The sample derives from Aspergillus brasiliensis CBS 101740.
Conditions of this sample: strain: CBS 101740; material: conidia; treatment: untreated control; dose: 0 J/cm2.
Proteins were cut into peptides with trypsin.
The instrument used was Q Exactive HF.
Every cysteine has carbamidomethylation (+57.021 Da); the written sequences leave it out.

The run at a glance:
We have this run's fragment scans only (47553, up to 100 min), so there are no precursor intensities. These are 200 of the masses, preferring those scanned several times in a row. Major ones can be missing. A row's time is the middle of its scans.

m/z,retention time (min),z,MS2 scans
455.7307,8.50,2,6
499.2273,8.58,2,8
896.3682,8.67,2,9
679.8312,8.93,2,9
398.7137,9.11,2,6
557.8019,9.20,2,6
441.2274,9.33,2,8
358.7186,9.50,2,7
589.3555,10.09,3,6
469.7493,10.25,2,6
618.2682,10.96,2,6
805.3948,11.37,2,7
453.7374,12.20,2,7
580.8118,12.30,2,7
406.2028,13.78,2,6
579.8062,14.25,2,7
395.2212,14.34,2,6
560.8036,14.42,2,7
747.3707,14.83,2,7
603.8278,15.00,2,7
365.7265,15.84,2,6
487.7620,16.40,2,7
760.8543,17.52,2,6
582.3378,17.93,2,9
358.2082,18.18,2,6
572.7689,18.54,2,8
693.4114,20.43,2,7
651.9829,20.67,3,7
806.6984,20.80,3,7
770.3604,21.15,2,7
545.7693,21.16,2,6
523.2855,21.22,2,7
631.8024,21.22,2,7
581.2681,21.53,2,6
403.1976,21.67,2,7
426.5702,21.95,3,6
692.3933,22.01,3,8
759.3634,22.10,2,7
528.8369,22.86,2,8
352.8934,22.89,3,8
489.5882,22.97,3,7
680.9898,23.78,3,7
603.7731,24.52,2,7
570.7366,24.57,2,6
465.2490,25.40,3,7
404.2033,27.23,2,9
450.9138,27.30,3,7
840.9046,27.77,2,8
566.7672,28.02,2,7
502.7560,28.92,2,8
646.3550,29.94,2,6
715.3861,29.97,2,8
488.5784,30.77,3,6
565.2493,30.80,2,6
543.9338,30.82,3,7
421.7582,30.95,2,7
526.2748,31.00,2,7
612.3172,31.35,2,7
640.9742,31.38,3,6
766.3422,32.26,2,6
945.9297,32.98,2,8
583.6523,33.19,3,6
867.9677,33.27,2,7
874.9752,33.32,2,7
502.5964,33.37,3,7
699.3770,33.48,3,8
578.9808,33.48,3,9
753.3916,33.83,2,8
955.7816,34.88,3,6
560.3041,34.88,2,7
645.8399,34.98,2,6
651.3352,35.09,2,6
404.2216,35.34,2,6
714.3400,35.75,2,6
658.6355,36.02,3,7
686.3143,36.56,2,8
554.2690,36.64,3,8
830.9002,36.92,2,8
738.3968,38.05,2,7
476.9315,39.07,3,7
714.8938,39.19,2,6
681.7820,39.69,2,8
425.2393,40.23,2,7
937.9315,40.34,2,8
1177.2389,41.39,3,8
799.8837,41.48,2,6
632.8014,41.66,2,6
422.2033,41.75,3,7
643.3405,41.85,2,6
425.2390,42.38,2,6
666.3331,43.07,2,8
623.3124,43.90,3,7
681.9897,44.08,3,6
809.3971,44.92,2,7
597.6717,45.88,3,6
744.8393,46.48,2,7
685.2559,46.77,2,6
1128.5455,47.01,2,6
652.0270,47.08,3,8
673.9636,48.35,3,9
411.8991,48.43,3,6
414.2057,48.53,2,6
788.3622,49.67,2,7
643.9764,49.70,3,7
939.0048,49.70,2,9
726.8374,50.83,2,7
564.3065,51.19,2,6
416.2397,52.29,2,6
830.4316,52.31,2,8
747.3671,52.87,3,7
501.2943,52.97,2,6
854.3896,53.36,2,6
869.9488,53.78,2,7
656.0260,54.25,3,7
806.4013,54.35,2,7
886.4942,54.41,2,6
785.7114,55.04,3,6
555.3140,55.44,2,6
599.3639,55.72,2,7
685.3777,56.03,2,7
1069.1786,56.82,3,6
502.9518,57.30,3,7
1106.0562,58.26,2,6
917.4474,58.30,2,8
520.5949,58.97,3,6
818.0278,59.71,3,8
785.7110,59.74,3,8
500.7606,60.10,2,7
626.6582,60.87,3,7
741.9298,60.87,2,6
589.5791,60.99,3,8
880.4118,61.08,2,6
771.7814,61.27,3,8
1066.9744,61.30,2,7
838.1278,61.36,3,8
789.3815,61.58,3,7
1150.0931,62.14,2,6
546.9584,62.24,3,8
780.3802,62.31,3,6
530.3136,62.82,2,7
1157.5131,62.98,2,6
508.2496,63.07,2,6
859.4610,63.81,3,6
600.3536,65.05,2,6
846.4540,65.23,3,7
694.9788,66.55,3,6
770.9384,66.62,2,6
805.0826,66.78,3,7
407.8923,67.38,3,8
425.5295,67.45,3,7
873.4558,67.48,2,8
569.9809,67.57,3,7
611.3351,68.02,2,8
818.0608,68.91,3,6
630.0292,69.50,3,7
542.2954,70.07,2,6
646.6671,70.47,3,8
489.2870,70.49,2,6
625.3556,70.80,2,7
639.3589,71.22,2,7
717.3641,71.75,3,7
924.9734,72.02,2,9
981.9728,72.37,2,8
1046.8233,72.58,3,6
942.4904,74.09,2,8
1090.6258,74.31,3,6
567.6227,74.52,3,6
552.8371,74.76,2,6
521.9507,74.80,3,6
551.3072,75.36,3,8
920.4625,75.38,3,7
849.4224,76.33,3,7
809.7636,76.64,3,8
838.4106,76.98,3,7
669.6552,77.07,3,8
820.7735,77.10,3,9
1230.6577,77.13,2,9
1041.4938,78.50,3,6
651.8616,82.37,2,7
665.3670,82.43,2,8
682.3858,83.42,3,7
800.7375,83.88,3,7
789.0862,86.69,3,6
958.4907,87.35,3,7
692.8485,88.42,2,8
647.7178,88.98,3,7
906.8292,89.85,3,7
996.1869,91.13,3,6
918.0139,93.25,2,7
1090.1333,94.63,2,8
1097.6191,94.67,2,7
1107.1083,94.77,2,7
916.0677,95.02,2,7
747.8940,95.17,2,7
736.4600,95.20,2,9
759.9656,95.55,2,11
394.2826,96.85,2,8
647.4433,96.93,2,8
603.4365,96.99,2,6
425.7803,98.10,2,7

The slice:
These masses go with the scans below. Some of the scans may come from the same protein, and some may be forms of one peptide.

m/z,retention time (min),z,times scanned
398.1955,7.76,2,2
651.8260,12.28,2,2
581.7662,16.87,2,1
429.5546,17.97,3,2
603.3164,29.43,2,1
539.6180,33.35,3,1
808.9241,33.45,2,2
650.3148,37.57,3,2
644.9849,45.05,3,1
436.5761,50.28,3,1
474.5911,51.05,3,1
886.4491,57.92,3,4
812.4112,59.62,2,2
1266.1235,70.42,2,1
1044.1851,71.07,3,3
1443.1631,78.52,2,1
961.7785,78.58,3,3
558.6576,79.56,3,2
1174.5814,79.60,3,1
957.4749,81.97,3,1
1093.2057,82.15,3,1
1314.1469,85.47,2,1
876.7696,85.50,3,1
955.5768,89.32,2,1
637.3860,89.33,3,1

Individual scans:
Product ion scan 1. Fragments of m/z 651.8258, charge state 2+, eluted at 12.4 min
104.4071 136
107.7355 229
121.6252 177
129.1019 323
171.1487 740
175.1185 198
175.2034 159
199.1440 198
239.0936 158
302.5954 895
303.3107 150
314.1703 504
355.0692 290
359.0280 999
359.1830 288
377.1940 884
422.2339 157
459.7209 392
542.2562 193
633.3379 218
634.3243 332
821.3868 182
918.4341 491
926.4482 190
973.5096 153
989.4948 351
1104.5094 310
Ion assignments:
y1	175.1185
y2	377.1940
y6	821.3868
y7	918.4341
y7^2	459.7209
y8	989.4948
y9	1104.5094
b2	199.1440
b3	314.1703
b9	926.4482
y2-H2O	359.1830
a2	171.1487
internal-PSNKD	542.2562
Candidates: {"VVDAPSNKDW(ox)R": "90%"}

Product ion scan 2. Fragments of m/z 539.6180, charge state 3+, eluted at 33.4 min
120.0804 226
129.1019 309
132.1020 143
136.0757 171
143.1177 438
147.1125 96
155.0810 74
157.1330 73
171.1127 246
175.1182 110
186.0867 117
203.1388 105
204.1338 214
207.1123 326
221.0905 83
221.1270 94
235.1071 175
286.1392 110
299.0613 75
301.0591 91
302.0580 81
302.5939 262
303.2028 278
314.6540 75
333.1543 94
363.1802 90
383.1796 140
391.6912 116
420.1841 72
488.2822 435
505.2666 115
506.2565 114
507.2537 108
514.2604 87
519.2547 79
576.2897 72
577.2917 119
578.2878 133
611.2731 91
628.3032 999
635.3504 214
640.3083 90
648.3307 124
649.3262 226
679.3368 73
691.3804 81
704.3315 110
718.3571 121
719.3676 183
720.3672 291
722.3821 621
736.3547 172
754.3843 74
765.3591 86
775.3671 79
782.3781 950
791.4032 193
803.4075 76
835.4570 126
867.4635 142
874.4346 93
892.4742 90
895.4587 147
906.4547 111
Ion assignments:
y1	147.1125
y2	204.1338
y3	303.2028
y5	488.2822
y6	635.3504
y7	722.3821
y8	835.4570
b4	514.2604
b5	628.3032
b5^2	314.6540
b6^2	363.1802
b7	782.3781
b7^2	391.6912
b8	895.4587
y1-H2O	129.1019
b2-NH3^2	120.0804
b5-NH3	611.2731
b7-NH3	765.3591
b7-NH3^2	383.1796
a7	754.3843
a8	867.4635
internal-GI-CO	143.1177
internal-PG	155.0810
internal-GI	171.1127
internal-GQ	186.0867
internal-SF-CO	207.1123
internal-SF	235.1071
internal-FGQ	333.1543
internal-SFGQ	420.1841
Candidates: {"VREENPGISFGQVGK": "99%"}

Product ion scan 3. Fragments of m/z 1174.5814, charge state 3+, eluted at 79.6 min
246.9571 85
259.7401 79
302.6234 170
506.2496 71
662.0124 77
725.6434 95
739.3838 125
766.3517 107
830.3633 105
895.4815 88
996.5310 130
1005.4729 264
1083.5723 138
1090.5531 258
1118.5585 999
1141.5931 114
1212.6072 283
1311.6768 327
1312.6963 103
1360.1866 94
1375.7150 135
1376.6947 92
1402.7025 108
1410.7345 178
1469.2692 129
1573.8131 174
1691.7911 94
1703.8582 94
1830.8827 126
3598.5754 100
Ion assignments:
y6	739.3838
y8	895.4815
y9	996.5310
y10	1083.5723
y11	1212.6072
y12	1311.6768
y13	1410.7345
y14	1573.8131
y17	1830.8827
b6	766.3517
b9	1005.4729
b10	1118.5585
Candidates: {"FFAERDPAAIPWSTTGAEYVVESTGVFTTKDK with an M+1 precursor": "90%"}

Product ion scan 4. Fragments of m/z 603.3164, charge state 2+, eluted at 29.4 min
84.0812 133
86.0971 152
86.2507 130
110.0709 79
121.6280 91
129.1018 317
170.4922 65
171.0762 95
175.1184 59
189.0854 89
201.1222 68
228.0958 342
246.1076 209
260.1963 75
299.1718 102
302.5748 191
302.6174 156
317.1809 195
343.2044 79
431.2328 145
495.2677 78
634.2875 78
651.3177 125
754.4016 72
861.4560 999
Ion assignments:
y1	175.1184
y5	651.3177
y7	861.4560
y7^2	431.2328
b2	189.0854
b3	246.1076
y5-NH3	634.2875
b2-H2O	171.0762
b3-H2O	228.0958
internal-LNA	299.1718
immonium L/I	86.0971
Candidates: {"STGVPLNAQYR": "99%"}

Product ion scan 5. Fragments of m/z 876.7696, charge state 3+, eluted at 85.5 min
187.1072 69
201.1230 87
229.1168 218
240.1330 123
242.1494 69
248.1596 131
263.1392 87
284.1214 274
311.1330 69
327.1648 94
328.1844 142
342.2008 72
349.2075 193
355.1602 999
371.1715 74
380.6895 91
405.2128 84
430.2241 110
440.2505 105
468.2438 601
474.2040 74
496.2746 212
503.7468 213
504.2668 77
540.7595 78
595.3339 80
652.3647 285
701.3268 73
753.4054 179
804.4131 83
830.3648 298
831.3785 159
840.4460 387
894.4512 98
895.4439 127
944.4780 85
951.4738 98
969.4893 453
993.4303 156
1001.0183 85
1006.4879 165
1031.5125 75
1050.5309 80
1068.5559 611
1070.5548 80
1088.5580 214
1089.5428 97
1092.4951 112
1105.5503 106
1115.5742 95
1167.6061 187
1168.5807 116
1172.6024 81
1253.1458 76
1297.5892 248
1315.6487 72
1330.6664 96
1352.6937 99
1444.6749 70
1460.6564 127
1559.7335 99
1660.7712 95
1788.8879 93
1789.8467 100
Ion assignments:
y2	248.1596
y3	349.2075
y4	496.2746
y5	595.3339
y6	652.3647
y7	753.4054
y8	840.4460
y9	969.4893
y10	1068.5559
y11	1167.6061
y12	1330.6664
y17^2	895.4439
y22^2	1172.6024
b3	284.1214
b4	355.1602
b5	468.2438
b12	1168.5807
b13	1297.5892
b14	1460.6564
b15	1559.7335
y4-NH3^2	240.1330
y9-H2O	951.4738
y10-H2O	1050.5309
a4	327.1648
a5	440.2505
internal-VE-CO	201.1230
internal-VE	229.1168
internal-YV	263.1392
internal-VVE	328.1844
internal-PWS	371.1715
internal-TGVF	405.2128
Candidates: {"DPAAIPWSTTGAEYVVESTGVFTTK with an M+1 precursor": "99%"}

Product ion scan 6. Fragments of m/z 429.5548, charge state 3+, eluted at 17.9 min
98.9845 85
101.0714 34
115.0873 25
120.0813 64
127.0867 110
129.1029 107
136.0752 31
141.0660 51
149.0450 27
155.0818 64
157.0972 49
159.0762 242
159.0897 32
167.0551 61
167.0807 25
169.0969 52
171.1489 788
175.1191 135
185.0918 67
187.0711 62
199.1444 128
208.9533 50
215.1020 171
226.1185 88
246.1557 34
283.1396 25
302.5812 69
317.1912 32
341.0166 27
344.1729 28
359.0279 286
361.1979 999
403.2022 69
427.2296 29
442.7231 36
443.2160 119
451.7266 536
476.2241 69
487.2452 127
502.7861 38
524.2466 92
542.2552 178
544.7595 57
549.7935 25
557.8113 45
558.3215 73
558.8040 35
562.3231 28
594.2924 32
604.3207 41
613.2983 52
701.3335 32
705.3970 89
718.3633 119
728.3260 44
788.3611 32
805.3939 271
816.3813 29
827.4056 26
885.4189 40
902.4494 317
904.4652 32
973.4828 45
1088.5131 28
Relative to scan 1, this peptide measures about 15.99 Da lighter. Recurring here: that scan's b2 and y1. Shifted by that mass, divided by the ion's charge: that scan's y2 to 361.1979, y6 to 805.3939, y7 to 902.4494, y7^2 to 451.7266, y8 to 973.4828.
Ion assignments:
y1	175.1191
y2	361.1979
y3	476.2241
y4	604.3207
y5	718.3633
y6	805.3939
y6^2	403.2022
y7	902.4494
y7^2	451.7266
y8	973.4828
y8^2	487.2452
y9	1088.5131
y9^2	544.7595
y10^2	594.2924
b2	199.1444
y2-NH3	344.1729
y5-NH3	701.3335
y6-NH3	788.3611
y7-NH3	885.4189
y7-H2O^2	442.7231
y7-NH3^2	443.2160
a2	171.1489
internal-PS-CO	157.0972
internal-DA-CO	159.0762
internal-PS-H2O	167.0807
internal-AP	169.0969
internal-PS	185.0918
internal-DA	187.0711
internal-VD	215.1020
internal-PSNK	427.2296
internal-PSNKD	542.2552
immonium W	159.0897
Candidates: {"VVDAPSNKDWR": "99%"}

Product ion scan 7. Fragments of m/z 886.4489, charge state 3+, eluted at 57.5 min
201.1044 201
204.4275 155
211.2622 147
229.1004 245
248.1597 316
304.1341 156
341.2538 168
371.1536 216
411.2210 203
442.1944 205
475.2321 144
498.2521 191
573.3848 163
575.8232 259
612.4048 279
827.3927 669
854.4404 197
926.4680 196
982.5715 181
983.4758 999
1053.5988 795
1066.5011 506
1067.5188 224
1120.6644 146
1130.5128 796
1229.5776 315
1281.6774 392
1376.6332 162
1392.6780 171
Ion assignments:
y2	248.1597
y3	411.2210
y4	498.2521
y7	827.3927
y8	926.4680
y9	983.4758
y10	1130.5128
y11	1229.5776
y12	1376.6332
b3	341.2538
b6	612.4048
b10	982.5715
b11	1053.5988
b12^2	575.8232
b13	1281.6774
internal-PM-CO	201.1044
internal-PM	229.1004
internal-VM(ox)G	304.1341
internal-PSAD	371.1536
internal-PSADA	442.1944
internal-PMFV	475.2321
Candidates: {"KVIISAPSADAPMFVM(ox)GVNNTSYTK": "99%"}

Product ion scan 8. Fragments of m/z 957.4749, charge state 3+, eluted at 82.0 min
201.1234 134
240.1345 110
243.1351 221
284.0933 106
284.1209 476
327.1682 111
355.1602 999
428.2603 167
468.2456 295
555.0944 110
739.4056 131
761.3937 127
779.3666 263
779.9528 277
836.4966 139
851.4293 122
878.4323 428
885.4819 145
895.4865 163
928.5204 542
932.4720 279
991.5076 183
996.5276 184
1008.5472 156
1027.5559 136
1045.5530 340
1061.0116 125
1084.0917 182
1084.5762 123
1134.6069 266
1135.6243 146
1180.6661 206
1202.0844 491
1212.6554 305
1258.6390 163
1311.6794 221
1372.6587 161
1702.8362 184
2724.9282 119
Ion assignments:
y6	739.4056
y8	895.4865
y9	996.5276
y12	1311.6794
y15	1702.8362
y22^2	1202.0844
y23^2	1258.6390
b3	284.1209
b4	355.1602
b5	468.2456
y16-H2O^2	878.4323
a4	327.1682
internal-PAA	240.1345
Candidates: {"DPAAIPWSTTGAEYVVESTGVFTTKDK": "90%"}

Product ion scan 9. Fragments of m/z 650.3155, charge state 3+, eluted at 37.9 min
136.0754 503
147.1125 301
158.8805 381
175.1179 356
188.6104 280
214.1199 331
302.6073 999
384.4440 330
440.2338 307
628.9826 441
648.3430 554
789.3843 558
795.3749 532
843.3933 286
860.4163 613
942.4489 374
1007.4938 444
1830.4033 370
Ion assignments:
y1	147.1125
y6	789.3843
y7	860.4163
y8	1007.4938
b6	648.3430
b7	795.3749
b8	942.4489
y7-NH3	843.3933
parent-CH4SO^3	628.9826
immonium Y	136.0754
Candidates: {"RGLSAYM(ox)FFANENREK": "90%"}

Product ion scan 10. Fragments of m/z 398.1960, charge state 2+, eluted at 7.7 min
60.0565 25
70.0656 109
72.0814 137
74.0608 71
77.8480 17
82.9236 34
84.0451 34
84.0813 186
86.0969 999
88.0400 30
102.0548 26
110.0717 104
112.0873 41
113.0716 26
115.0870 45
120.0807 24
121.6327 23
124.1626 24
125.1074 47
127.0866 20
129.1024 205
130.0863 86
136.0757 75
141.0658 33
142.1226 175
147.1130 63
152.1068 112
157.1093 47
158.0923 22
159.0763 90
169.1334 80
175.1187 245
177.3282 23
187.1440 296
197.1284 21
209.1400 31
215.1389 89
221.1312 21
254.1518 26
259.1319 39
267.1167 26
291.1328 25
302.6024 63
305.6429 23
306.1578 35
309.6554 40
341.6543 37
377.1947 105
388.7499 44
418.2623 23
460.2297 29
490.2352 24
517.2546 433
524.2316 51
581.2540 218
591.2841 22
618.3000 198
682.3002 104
Ion assignments:
y1	175.1187
y2	306.1578
y3	377.1947
y4	524.2316
y5	581.2540
y5^2	291.1328
y6	682.3002
y6^2	341.6543
b2	215.1389
b5	490.2352
y1-H2O	157.1093
y1-NH3	158.0923
y4-CH4SO	460.2297
y5-CH4SO	517.2546
y5-CH4SO^2	259.1319
y6-CH4SO	618.3000
y6-CH4SO^2	309.6554
b2-H2O	197.1284
b3-H2O	254.1518
a2	187.1440
internal-TG-H2O	141.0658
internal-TG	159.0763
immonium T	74.0608
immonium L/I	86.0969
immonium R-NH3	112.0873
Candidates: {"LTGM(ox)AMR": "99%"}

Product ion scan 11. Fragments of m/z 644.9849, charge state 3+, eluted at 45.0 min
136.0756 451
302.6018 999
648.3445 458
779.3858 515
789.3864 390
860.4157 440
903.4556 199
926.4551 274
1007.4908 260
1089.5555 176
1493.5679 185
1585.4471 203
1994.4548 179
Relative to scan 9, the neutral mass is about 15.99 Da lighter. Shared peaks include that scan's b6, y6, y7 and y8. Shifted by that mass: that scan's b7 to 779.3858, b8 to 926.4551.
Ion assignments:
y6	789.3864
y7	860.4157
y8	1007.4908
b6	648.3445
b7	779.3858
b8	926.4551
immonium Y	136.0756
Candidates: {"RGLSAYMFFANENREK": "90%"}

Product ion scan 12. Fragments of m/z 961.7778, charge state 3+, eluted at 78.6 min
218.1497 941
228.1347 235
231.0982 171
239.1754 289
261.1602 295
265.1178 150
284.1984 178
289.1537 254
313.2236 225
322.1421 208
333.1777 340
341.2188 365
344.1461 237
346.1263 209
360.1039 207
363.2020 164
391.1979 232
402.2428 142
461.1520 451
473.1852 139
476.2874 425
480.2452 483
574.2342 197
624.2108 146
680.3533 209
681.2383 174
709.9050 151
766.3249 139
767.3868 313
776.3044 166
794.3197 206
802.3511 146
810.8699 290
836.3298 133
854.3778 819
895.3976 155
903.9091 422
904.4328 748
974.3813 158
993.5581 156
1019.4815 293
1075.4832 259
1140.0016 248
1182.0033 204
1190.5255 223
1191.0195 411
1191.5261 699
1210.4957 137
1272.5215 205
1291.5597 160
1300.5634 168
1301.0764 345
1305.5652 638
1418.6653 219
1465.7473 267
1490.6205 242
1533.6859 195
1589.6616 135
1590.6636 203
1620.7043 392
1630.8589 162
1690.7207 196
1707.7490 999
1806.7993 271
Ion assignments:
y2	218.1497
y3	333.1777
y4	480.2452
y6	680.3533
y7	767.3868
y9	1019.4815
y11	1191.5261
y12	1305.5652
y13	1418.6653
y14	1533.6859
y15	1620.7043
y15^2	810.8699
y16	1707.7490
y16^2	854.3778
y17	1806.7993
y17^2	903.9091
y20^2	1075.4832
y21^2	1140.0016
y22^2	1190.5255
y24^2	1300.5634
b3	284.1984
b4	341.2188
y15-NH3^2	802.3511
y16-NH3	1690.7207
y17-NH3^2	895.3976
y22-NH3^2	1182.0033
y24-H2O^2	1291.5597
a4	313.2236
internal-LN	228.1347
internal-TE	231.0982
internal-IF	261.1602
internal-YT	265.1178
internal-GYT	322.1421
internal-DDI	344.1461
internal-TED	346.1263
internal-EDD	360.1039
internal-TEDD	461.1520
internal-EDDI	473.1852
y22^2 isotope	1191.0195
y24^2 isotope	1301.0764
Candidates: {"GILGYTEDDIVSSDLNGDDHSSIFDAK": "99%"}

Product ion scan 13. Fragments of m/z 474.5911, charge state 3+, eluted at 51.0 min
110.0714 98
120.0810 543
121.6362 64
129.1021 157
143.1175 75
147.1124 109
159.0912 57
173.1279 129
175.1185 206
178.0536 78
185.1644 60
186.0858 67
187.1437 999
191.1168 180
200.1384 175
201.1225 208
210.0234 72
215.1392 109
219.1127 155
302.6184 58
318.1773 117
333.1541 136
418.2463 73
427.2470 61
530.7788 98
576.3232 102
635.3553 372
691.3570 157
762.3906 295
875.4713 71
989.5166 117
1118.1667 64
Ion assignments:
y1	175.1185
y4	576.3232
y5	691.3570
y6	762.3906
y7	875.4713
y8	989.5166
y9^2	530.7788
b2	215.1392
a2	187.1437
internal-AN	186.0858
internal-FA-CO	191.1168
internal-FA	219.1127
internal-FAN	333.1541
immonium F	120.0810
Candidates: {"TIFANIADICKR": "99%"}

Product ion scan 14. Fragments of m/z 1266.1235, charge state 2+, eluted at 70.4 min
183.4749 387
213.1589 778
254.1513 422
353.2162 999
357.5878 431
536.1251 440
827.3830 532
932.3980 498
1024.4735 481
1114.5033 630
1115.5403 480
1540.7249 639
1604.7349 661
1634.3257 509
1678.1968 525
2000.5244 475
Ion assignments:
y7	827.3830
y10	1114.5033
y14	1604.7349
b2	213.1589
Candidates: {"VIISAPSADAPM(ox)FVMGVNNTSYTK with an M+2 precursor": "55%", "VIISAPSADAPMFVM(ox)GVNNTSYTK with an M+2 precursor": "5%"}
The doubt is over which residue is modified.

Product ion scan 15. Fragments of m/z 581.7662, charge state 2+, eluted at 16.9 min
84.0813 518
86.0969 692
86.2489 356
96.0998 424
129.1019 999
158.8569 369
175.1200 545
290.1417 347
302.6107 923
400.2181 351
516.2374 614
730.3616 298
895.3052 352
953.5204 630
Ion assignments:
y1	175.1200
y2	290.1417
y4	516.2374
y6	730.3616
immonium L/I	86.0969
Candidates: {"TSEDLTPEDR": "75%"}

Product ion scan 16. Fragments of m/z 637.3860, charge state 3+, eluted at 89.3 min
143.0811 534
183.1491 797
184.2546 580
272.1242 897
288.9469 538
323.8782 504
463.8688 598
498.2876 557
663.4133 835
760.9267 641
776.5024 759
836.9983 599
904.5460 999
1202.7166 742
Ion assignments:
y5	663.4133
y6	776.5024
y7	904.5460
y10	1202.7166
b2	143.0811
b3	272.1242
b5	498.2876
Candidates: {"AAELLPIAVQQLYVLLR": "90%"}

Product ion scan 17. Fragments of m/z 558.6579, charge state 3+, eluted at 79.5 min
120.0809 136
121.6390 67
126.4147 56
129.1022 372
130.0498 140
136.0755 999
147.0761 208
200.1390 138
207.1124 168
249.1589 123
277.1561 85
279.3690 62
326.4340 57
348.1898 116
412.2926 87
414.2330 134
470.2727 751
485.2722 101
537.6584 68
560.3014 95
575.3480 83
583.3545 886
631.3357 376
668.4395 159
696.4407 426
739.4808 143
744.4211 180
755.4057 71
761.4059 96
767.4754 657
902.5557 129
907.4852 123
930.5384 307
Ion assignments:
y1	147.0761
y5	560.3014
y6	631.3357
y7	744.4211
y8	907.4852
b4	470.2727
b5	583.3545
b6	696.4407
b7	767.4754
b8	930.5384
y1-NH3	130.0498
b2-NH3^2	120.0809
a6	668.4395
a7	739.4808
internal-AK	200.1390
internal-YI-CO	249.1589
internal-YI	277.1561
internal-IAY	348.1898
internal-IAKV	412.2926
internal-AKVD	414.2330
immonium Y	136.0755
Candidates: {"RVVDLIAYIAKVDAQ": "99%"}

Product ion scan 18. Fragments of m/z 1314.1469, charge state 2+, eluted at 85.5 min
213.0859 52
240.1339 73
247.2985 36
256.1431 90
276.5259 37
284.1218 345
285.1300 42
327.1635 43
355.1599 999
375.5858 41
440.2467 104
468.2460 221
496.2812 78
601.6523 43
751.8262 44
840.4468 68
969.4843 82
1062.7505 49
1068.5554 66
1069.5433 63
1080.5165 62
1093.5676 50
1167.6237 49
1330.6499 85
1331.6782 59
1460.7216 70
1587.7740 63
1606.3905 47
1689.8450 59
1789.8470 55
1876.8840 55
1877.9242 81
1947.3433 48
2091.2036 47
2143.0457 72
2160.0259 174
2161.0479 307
Against scan 8, this peptide measures about 243.12 Da lighter. Recurring here: that scan's b3, b4 and b5. Shifted by that mass, divided by the ion's charge: scan 8's y6 to 496.2812 (y4 here), y12 to 1068.5554 (y10 here), y22^2 to 1080.5165 (y20^2 here).
Ion assignments:
y4	496.2812
y8	840.4468
y9	969.4843
y10	1068.5554
y11	1167.6237
y15	1587.7740
y18	1876.8840
y20	2160.0259
y20^2	1080.5165
b2	213.0859
b3	284.1218
b4	355.1599
b5	468.2460
y20-NH3	2143.0457
a4	327.1635
a5	440.2467
internal-PAA	240.1339
Candidates: {"DPAAIPWSTTGAEYVVESTGVFTTK": "90%"}

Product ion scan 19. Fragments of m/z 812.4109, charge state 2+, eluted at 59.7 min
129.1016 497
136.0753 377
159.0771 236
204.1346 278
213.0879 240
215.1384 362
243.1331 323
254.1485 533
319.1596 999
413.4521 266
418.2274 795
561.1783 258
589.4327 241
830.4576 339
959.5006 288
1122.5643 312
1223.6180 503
Ion assignments:
y2	204.1346
y3	319.1596
y4	418.2274
y8	830.4576
y9	959.5006
y10	1122.5643
y11	1223.6180
b2	159.0771
y1-H2O	129.1016
b3-H2O	254.1485
internal-TI	215.1384
internal-IE	243.1331
immonium Y	136.0753
Candidates: {"GTIETYEEGLIVN(deam)GK": "99%"}

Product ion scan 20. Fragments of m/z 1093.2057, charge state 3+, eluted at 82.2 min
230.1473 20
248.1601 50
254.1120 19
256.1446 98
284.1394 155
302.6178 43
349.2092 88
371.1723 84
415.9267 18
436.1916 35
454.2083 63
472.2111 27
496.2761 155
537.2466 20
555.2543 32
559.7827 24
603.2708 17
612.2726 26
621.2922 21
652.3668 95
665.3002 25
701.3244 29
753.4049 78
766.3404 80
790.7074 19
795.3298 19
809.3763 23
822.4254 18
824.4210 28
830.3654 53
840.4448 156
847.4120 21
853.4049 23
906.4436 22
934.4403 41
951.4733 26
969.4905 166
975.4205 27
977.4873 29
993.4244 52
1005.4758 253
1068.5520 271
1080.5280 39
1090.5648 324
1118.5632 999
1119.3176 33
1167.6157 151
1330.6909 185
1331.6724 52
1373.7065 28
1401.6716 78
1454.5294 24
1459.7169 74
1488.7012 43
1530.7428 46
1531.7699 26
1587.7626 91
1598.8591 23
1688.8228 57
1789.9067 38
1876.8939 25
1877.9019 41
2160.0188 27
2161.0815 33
Relative to scan 18, the neutral mass is about 650.32 Da heavier. Shared peaks include that scan's y8, y9, y10, y11, y15, y18, y20 and y20^2. Shifted by that mass: scan 18's b3 to 934.4403 (b8 here), b4 to 1005.4758 (b9 here), b5 to 1118.5632 (b10 here).
Ion assignments:
y2	248.1601
y3	349.2092
y4	496.2761
y6	652.3668
y7	753.4049
y8	840.4448
y9	969.4905
y10	1068.5520
y11	1167.6157
y12	1330.6909
y13	1459.7169
y14	1530.7428
y15	1587.7626
y16	1688.8228
y17	1789.9067
y18	1876.8939
y20	2160.0188
y20^2	1080.5280
b6	766.3404
b8	934.4403
b9	1005.4758
b10	1118.5632
b10^2	559.7827
b12	1401.6716
b13	1488.7012
y2-H2O	230.1473
y8-H2O	822.4254
y9-H2O	951.4733
a8	906.4436
a10	1090.5648
internal-PW-CO	256.1446
internal-PW	284.1394
internal-PWS	371.1723
internal-AERD	472.2111
y18 isotope	1877.9019
Candidates: {"FFAERDPAAIPWSTTGAEYVVESTGVFTTK": "99%"}

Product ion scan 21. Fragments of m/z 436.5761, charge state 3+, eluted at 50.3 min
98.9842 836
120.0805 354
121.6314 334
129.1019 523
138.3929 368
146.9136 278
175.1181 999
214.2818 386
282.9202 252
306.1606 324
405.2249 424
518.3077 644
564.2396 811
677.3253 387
Ion assignments:
y1	175.1181
y2	306.1606
y3	405.2249
y4	518.3077
b4	564.2396
b5	677.3253
Candidates: {"YRDELLIVMR": "99%"}

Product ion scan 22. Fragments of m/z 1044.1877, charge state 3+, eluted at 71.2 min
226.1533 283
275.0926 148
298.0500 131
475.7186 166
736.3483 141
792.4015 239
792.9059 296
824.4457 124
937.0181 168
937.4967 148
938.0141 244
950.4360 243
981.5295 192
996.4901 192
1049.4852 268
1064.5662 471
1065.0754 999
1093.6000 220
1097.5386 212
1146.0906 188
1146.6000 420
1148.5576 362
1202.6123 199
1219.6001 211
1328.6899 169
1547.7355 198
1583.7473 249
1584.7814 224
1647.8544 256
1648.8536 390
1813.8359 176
Ion assignments:
y8	996.4901
y9	1097.5386
y13^2	792.4015
b7	736.3483
b9	950.4360
b9^2	475.7186
b10	1049.4852
b11	1148.5576
b12	1219.6001
b15	1547.7355
y13^2 isotope	792.9059
Candidates: {"NAINHGEVDVVAVNDPFIETHYAAYMLK": "90%"}

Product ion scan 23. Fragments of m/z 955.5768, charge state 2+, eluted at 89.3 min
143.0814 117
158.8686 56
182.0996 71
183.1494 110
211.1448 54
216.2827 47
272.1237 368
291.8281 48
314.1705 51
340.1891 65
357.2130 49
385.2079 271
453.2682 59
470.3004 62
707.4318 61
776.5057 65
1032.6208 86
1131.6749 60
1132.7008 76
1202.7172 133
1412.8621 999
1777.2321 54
The same neutral mass as scan 16, at another charge and at about the same time. Shared peaks include scan 16's b2, b3, y6 and y10.
Ion assignments:
y6	776.5057
y8	1032.6208
y10	1202.7172
y12	1412.8621
b2	143.0814
b3	272.1237
b4	385.2079
a4	357.2130
internal-LP-CO	183.1494
internal-LP	211.1448
internal-AEL	314.1705
internal-ELLP	453.2682
Candidates: {"AAELLPIAVQQLYVLLR": "99%"}

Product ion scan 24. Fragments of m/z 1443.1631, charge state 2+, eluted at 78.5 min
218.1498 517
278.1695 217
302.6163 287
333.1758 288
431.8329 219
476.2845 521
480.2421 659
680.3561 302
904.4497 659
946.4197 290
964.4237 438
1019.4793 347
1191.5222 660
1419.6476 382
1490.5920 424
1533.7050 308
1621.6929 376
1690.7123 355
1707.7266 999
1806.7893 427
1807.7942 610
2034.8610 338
Ion assignments:
y2	218.1498
y3	333.1758
y4	480.2421
y6	680.3561
y8	904.4497
y9	1019.4793
y11	1191.5222
y13	1419.6476
y15	1621.6929
y17	1807.7942
b9	964.4237
y16-H2O	1690.7123
b9-H2O	946.4197
Candidates: {"GILGYTEDDIVSSDLN(deam)GDDHSSIFDAK with an M+1 precursor": "85%", "GILGYTEDDIVSSDLNGDDHSSIFDAK with an M+2 precursor": "5%"}
A deamidated peptide is hard to tell from a heavier isotope of the unmodified one.

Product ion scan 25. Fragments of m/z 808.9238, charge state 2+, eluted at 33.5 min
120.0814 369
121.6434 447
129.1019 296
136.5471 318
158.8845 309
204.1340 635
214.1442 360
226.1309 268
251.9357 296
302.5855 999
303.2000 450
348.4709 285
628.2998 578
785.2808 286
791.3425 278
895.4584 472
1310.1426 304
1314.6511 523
Same neutral mass as scan 2, in a different charge state and at about the same time. The peaks in common include that scan's b5, b8, y2 and y3.
Ion assignments:
y2	204.1340
y3	303.2000
b5	628.2998
b8	895.4584
b12	1314.6511
y1-H2O	129.1019
immonium F	120.0814
Candidates: {"VREENPGISFGQVGK": "90%"}

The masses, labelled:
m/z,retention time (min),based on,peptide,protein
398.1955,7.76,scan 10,LTGM(ox)AMR,Glyceraldehyde-3-phosphate dehydrogenase (A0A1L9UKG1)
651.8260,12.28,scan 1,VVDAPSNKDW(ox)R,Glyceraldehyde-3-phosphate dehydrogenase (A0A1L9UKG1)
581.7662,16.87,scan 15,TSEDLTPEDR (uncertain),"Signal recognition particle subunit SRP72 (A0A1L9UGV9), if the peptide is right"
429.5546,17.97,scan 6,VVDAPSNKDWR,Glyceraldehyde-3-phosphate dehydrogenase (A0A1L9UKG1)
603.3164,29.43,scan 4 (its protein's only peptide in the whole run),STGVPLNAQYR,NADH-ubiquinone oxidoreductase 21.3 kDa subunit (A0A1L9UIH0) (rests on one peptide)
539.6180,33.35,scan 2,VREENPGISFGQVGK,Non-histone chromosomal protein 6 (A0A1L9UWR8)
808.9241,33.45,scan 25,VREENPGISFGQVGK,Non-histone chromosomal protein 6 (A0A1L9UWR8)
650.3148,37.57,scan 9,RGLSAYM(ox)FFANENREK,Non-histone chromosomal protein 6 (A0A1L9UWR8)
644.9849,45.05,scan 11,RGLSAYMFFANENREK,Non-histone chromosomal protein 6 (A0A1L9UWR8)
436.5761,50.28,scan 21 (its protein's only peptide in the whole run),YRDELLIVMR,Phospho-2-dehydro-3-deoxyheptonate aldolase (A0A1L9UT10) (rests on one peptide)
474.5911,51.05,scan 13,TIFANIADICKR,Translation initiation factor IF2/IF5 domain-containing protein (A0A1L9UV84)
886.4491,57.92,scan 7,KVIISAPSADAPMFVM(ox)GVNNTSYTK,Glyceraldehyde-3-phosphate dehydrogenase (A0A1L9UKG1)
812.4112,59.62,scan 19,GTIETYEEGLIVN(deam)GK,Glyceraldehyde-3-phosphate dehydrogenase (A0A1L9UKG1)
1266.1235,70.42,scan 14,VIISAPSADAPM(ox)FVMGVNNTSYTK with an M+2 precursor (uncertain),"Glyceraldehyde-3-phosphate dehydrogenase (A0A1L9UKG1), if the peptide is right"
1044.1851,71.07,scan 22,NAINHGEVDVVAVNDPFIETHYAAYMLK,Glyceraldehyde-3-phosphate dehydrogenase (A0A1L9UKG1)
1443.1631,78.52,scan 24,GILGYTEDDIVSSDLN(deam)GDDHSSIFDAK with an M+1 precursor,Glyceraldehyde-3-phosphate dehydrogenase (A0A1L9UKG1)
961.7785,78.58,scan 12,GILGYTEDDIVSSDLNGDDHSSIFDAK,Glyceraldehyde-3-phosphate dehydrogenase (A0A1L9UKG1)
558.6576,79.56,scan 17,RVVDLIAYIAKVDAQ,Glyceraldehyde-3-phosphate dehydrogenase (A0A1L9UKG1)
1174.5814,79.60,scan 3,FFAERDPAAIPWSTTGAEYVVESTGVFTTKDK with an M+1 precursor,Glyceraldehyde-3-phosphate dehydrogenase (A0A1L9UKG1)
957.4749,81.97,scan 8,DPAAIPWSTTGAEYVVESTGVFTTKDK,Glyceraldehyde-3-phosphate dehydrogenase (A0A1L9UKG1)
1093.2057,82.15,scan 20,FFAERDPAAIPWSTTGAEYVVESTGVFTTK,Glyceraldehyde-3-phosphate dehydrogenase (A0A1L9UKG1)
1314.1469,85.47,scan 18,DPAAIPWSTTGAEYVVESTGVFTTK,Glyceraldehyde-3-phosphate dehydrogenase (A0A1L9UKG1)
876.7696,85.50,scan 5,DPAAIPWSTTGAEYVVESTGVFTTK with an M+1 precursor,Glyceraldehyde-3-phosphate dehydrogenase (A0A1L9UKG1)
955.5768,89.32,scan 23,AAELLPIAVQQLYVLLR,Signal recognition particle subunit SRP72 (A0A1L9UGV9)
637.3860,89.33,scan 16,AAELLPIAVQQLYVLLR,Signal recognition particle subunit SRP72 (A0A1L9UGV9)

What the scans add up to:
- Scans 1, 3, 5, 6, 7, 8, 10, 12, 17, 18, 19, 20, 22 and 24: 11 peptides of Glyceraldehyde-3-phosphate dehydrogenase (ASPBRDRAFT_196232, A0A1L9UKG1). These scans cover residues 20-47, 57-71, 75-106, 117-141, 186-196, 227-233, 271-297 and 322-336 of its 336 residues. Scan 14 may belong here too.
- Scans 2, 9, 11 and 25: 2 peptides of Non-histone chromosomal protein 6 (ASPBRDRAFT_38469, A0A1L9UWR8). These scans cover residues 27-57 of its 103 residues.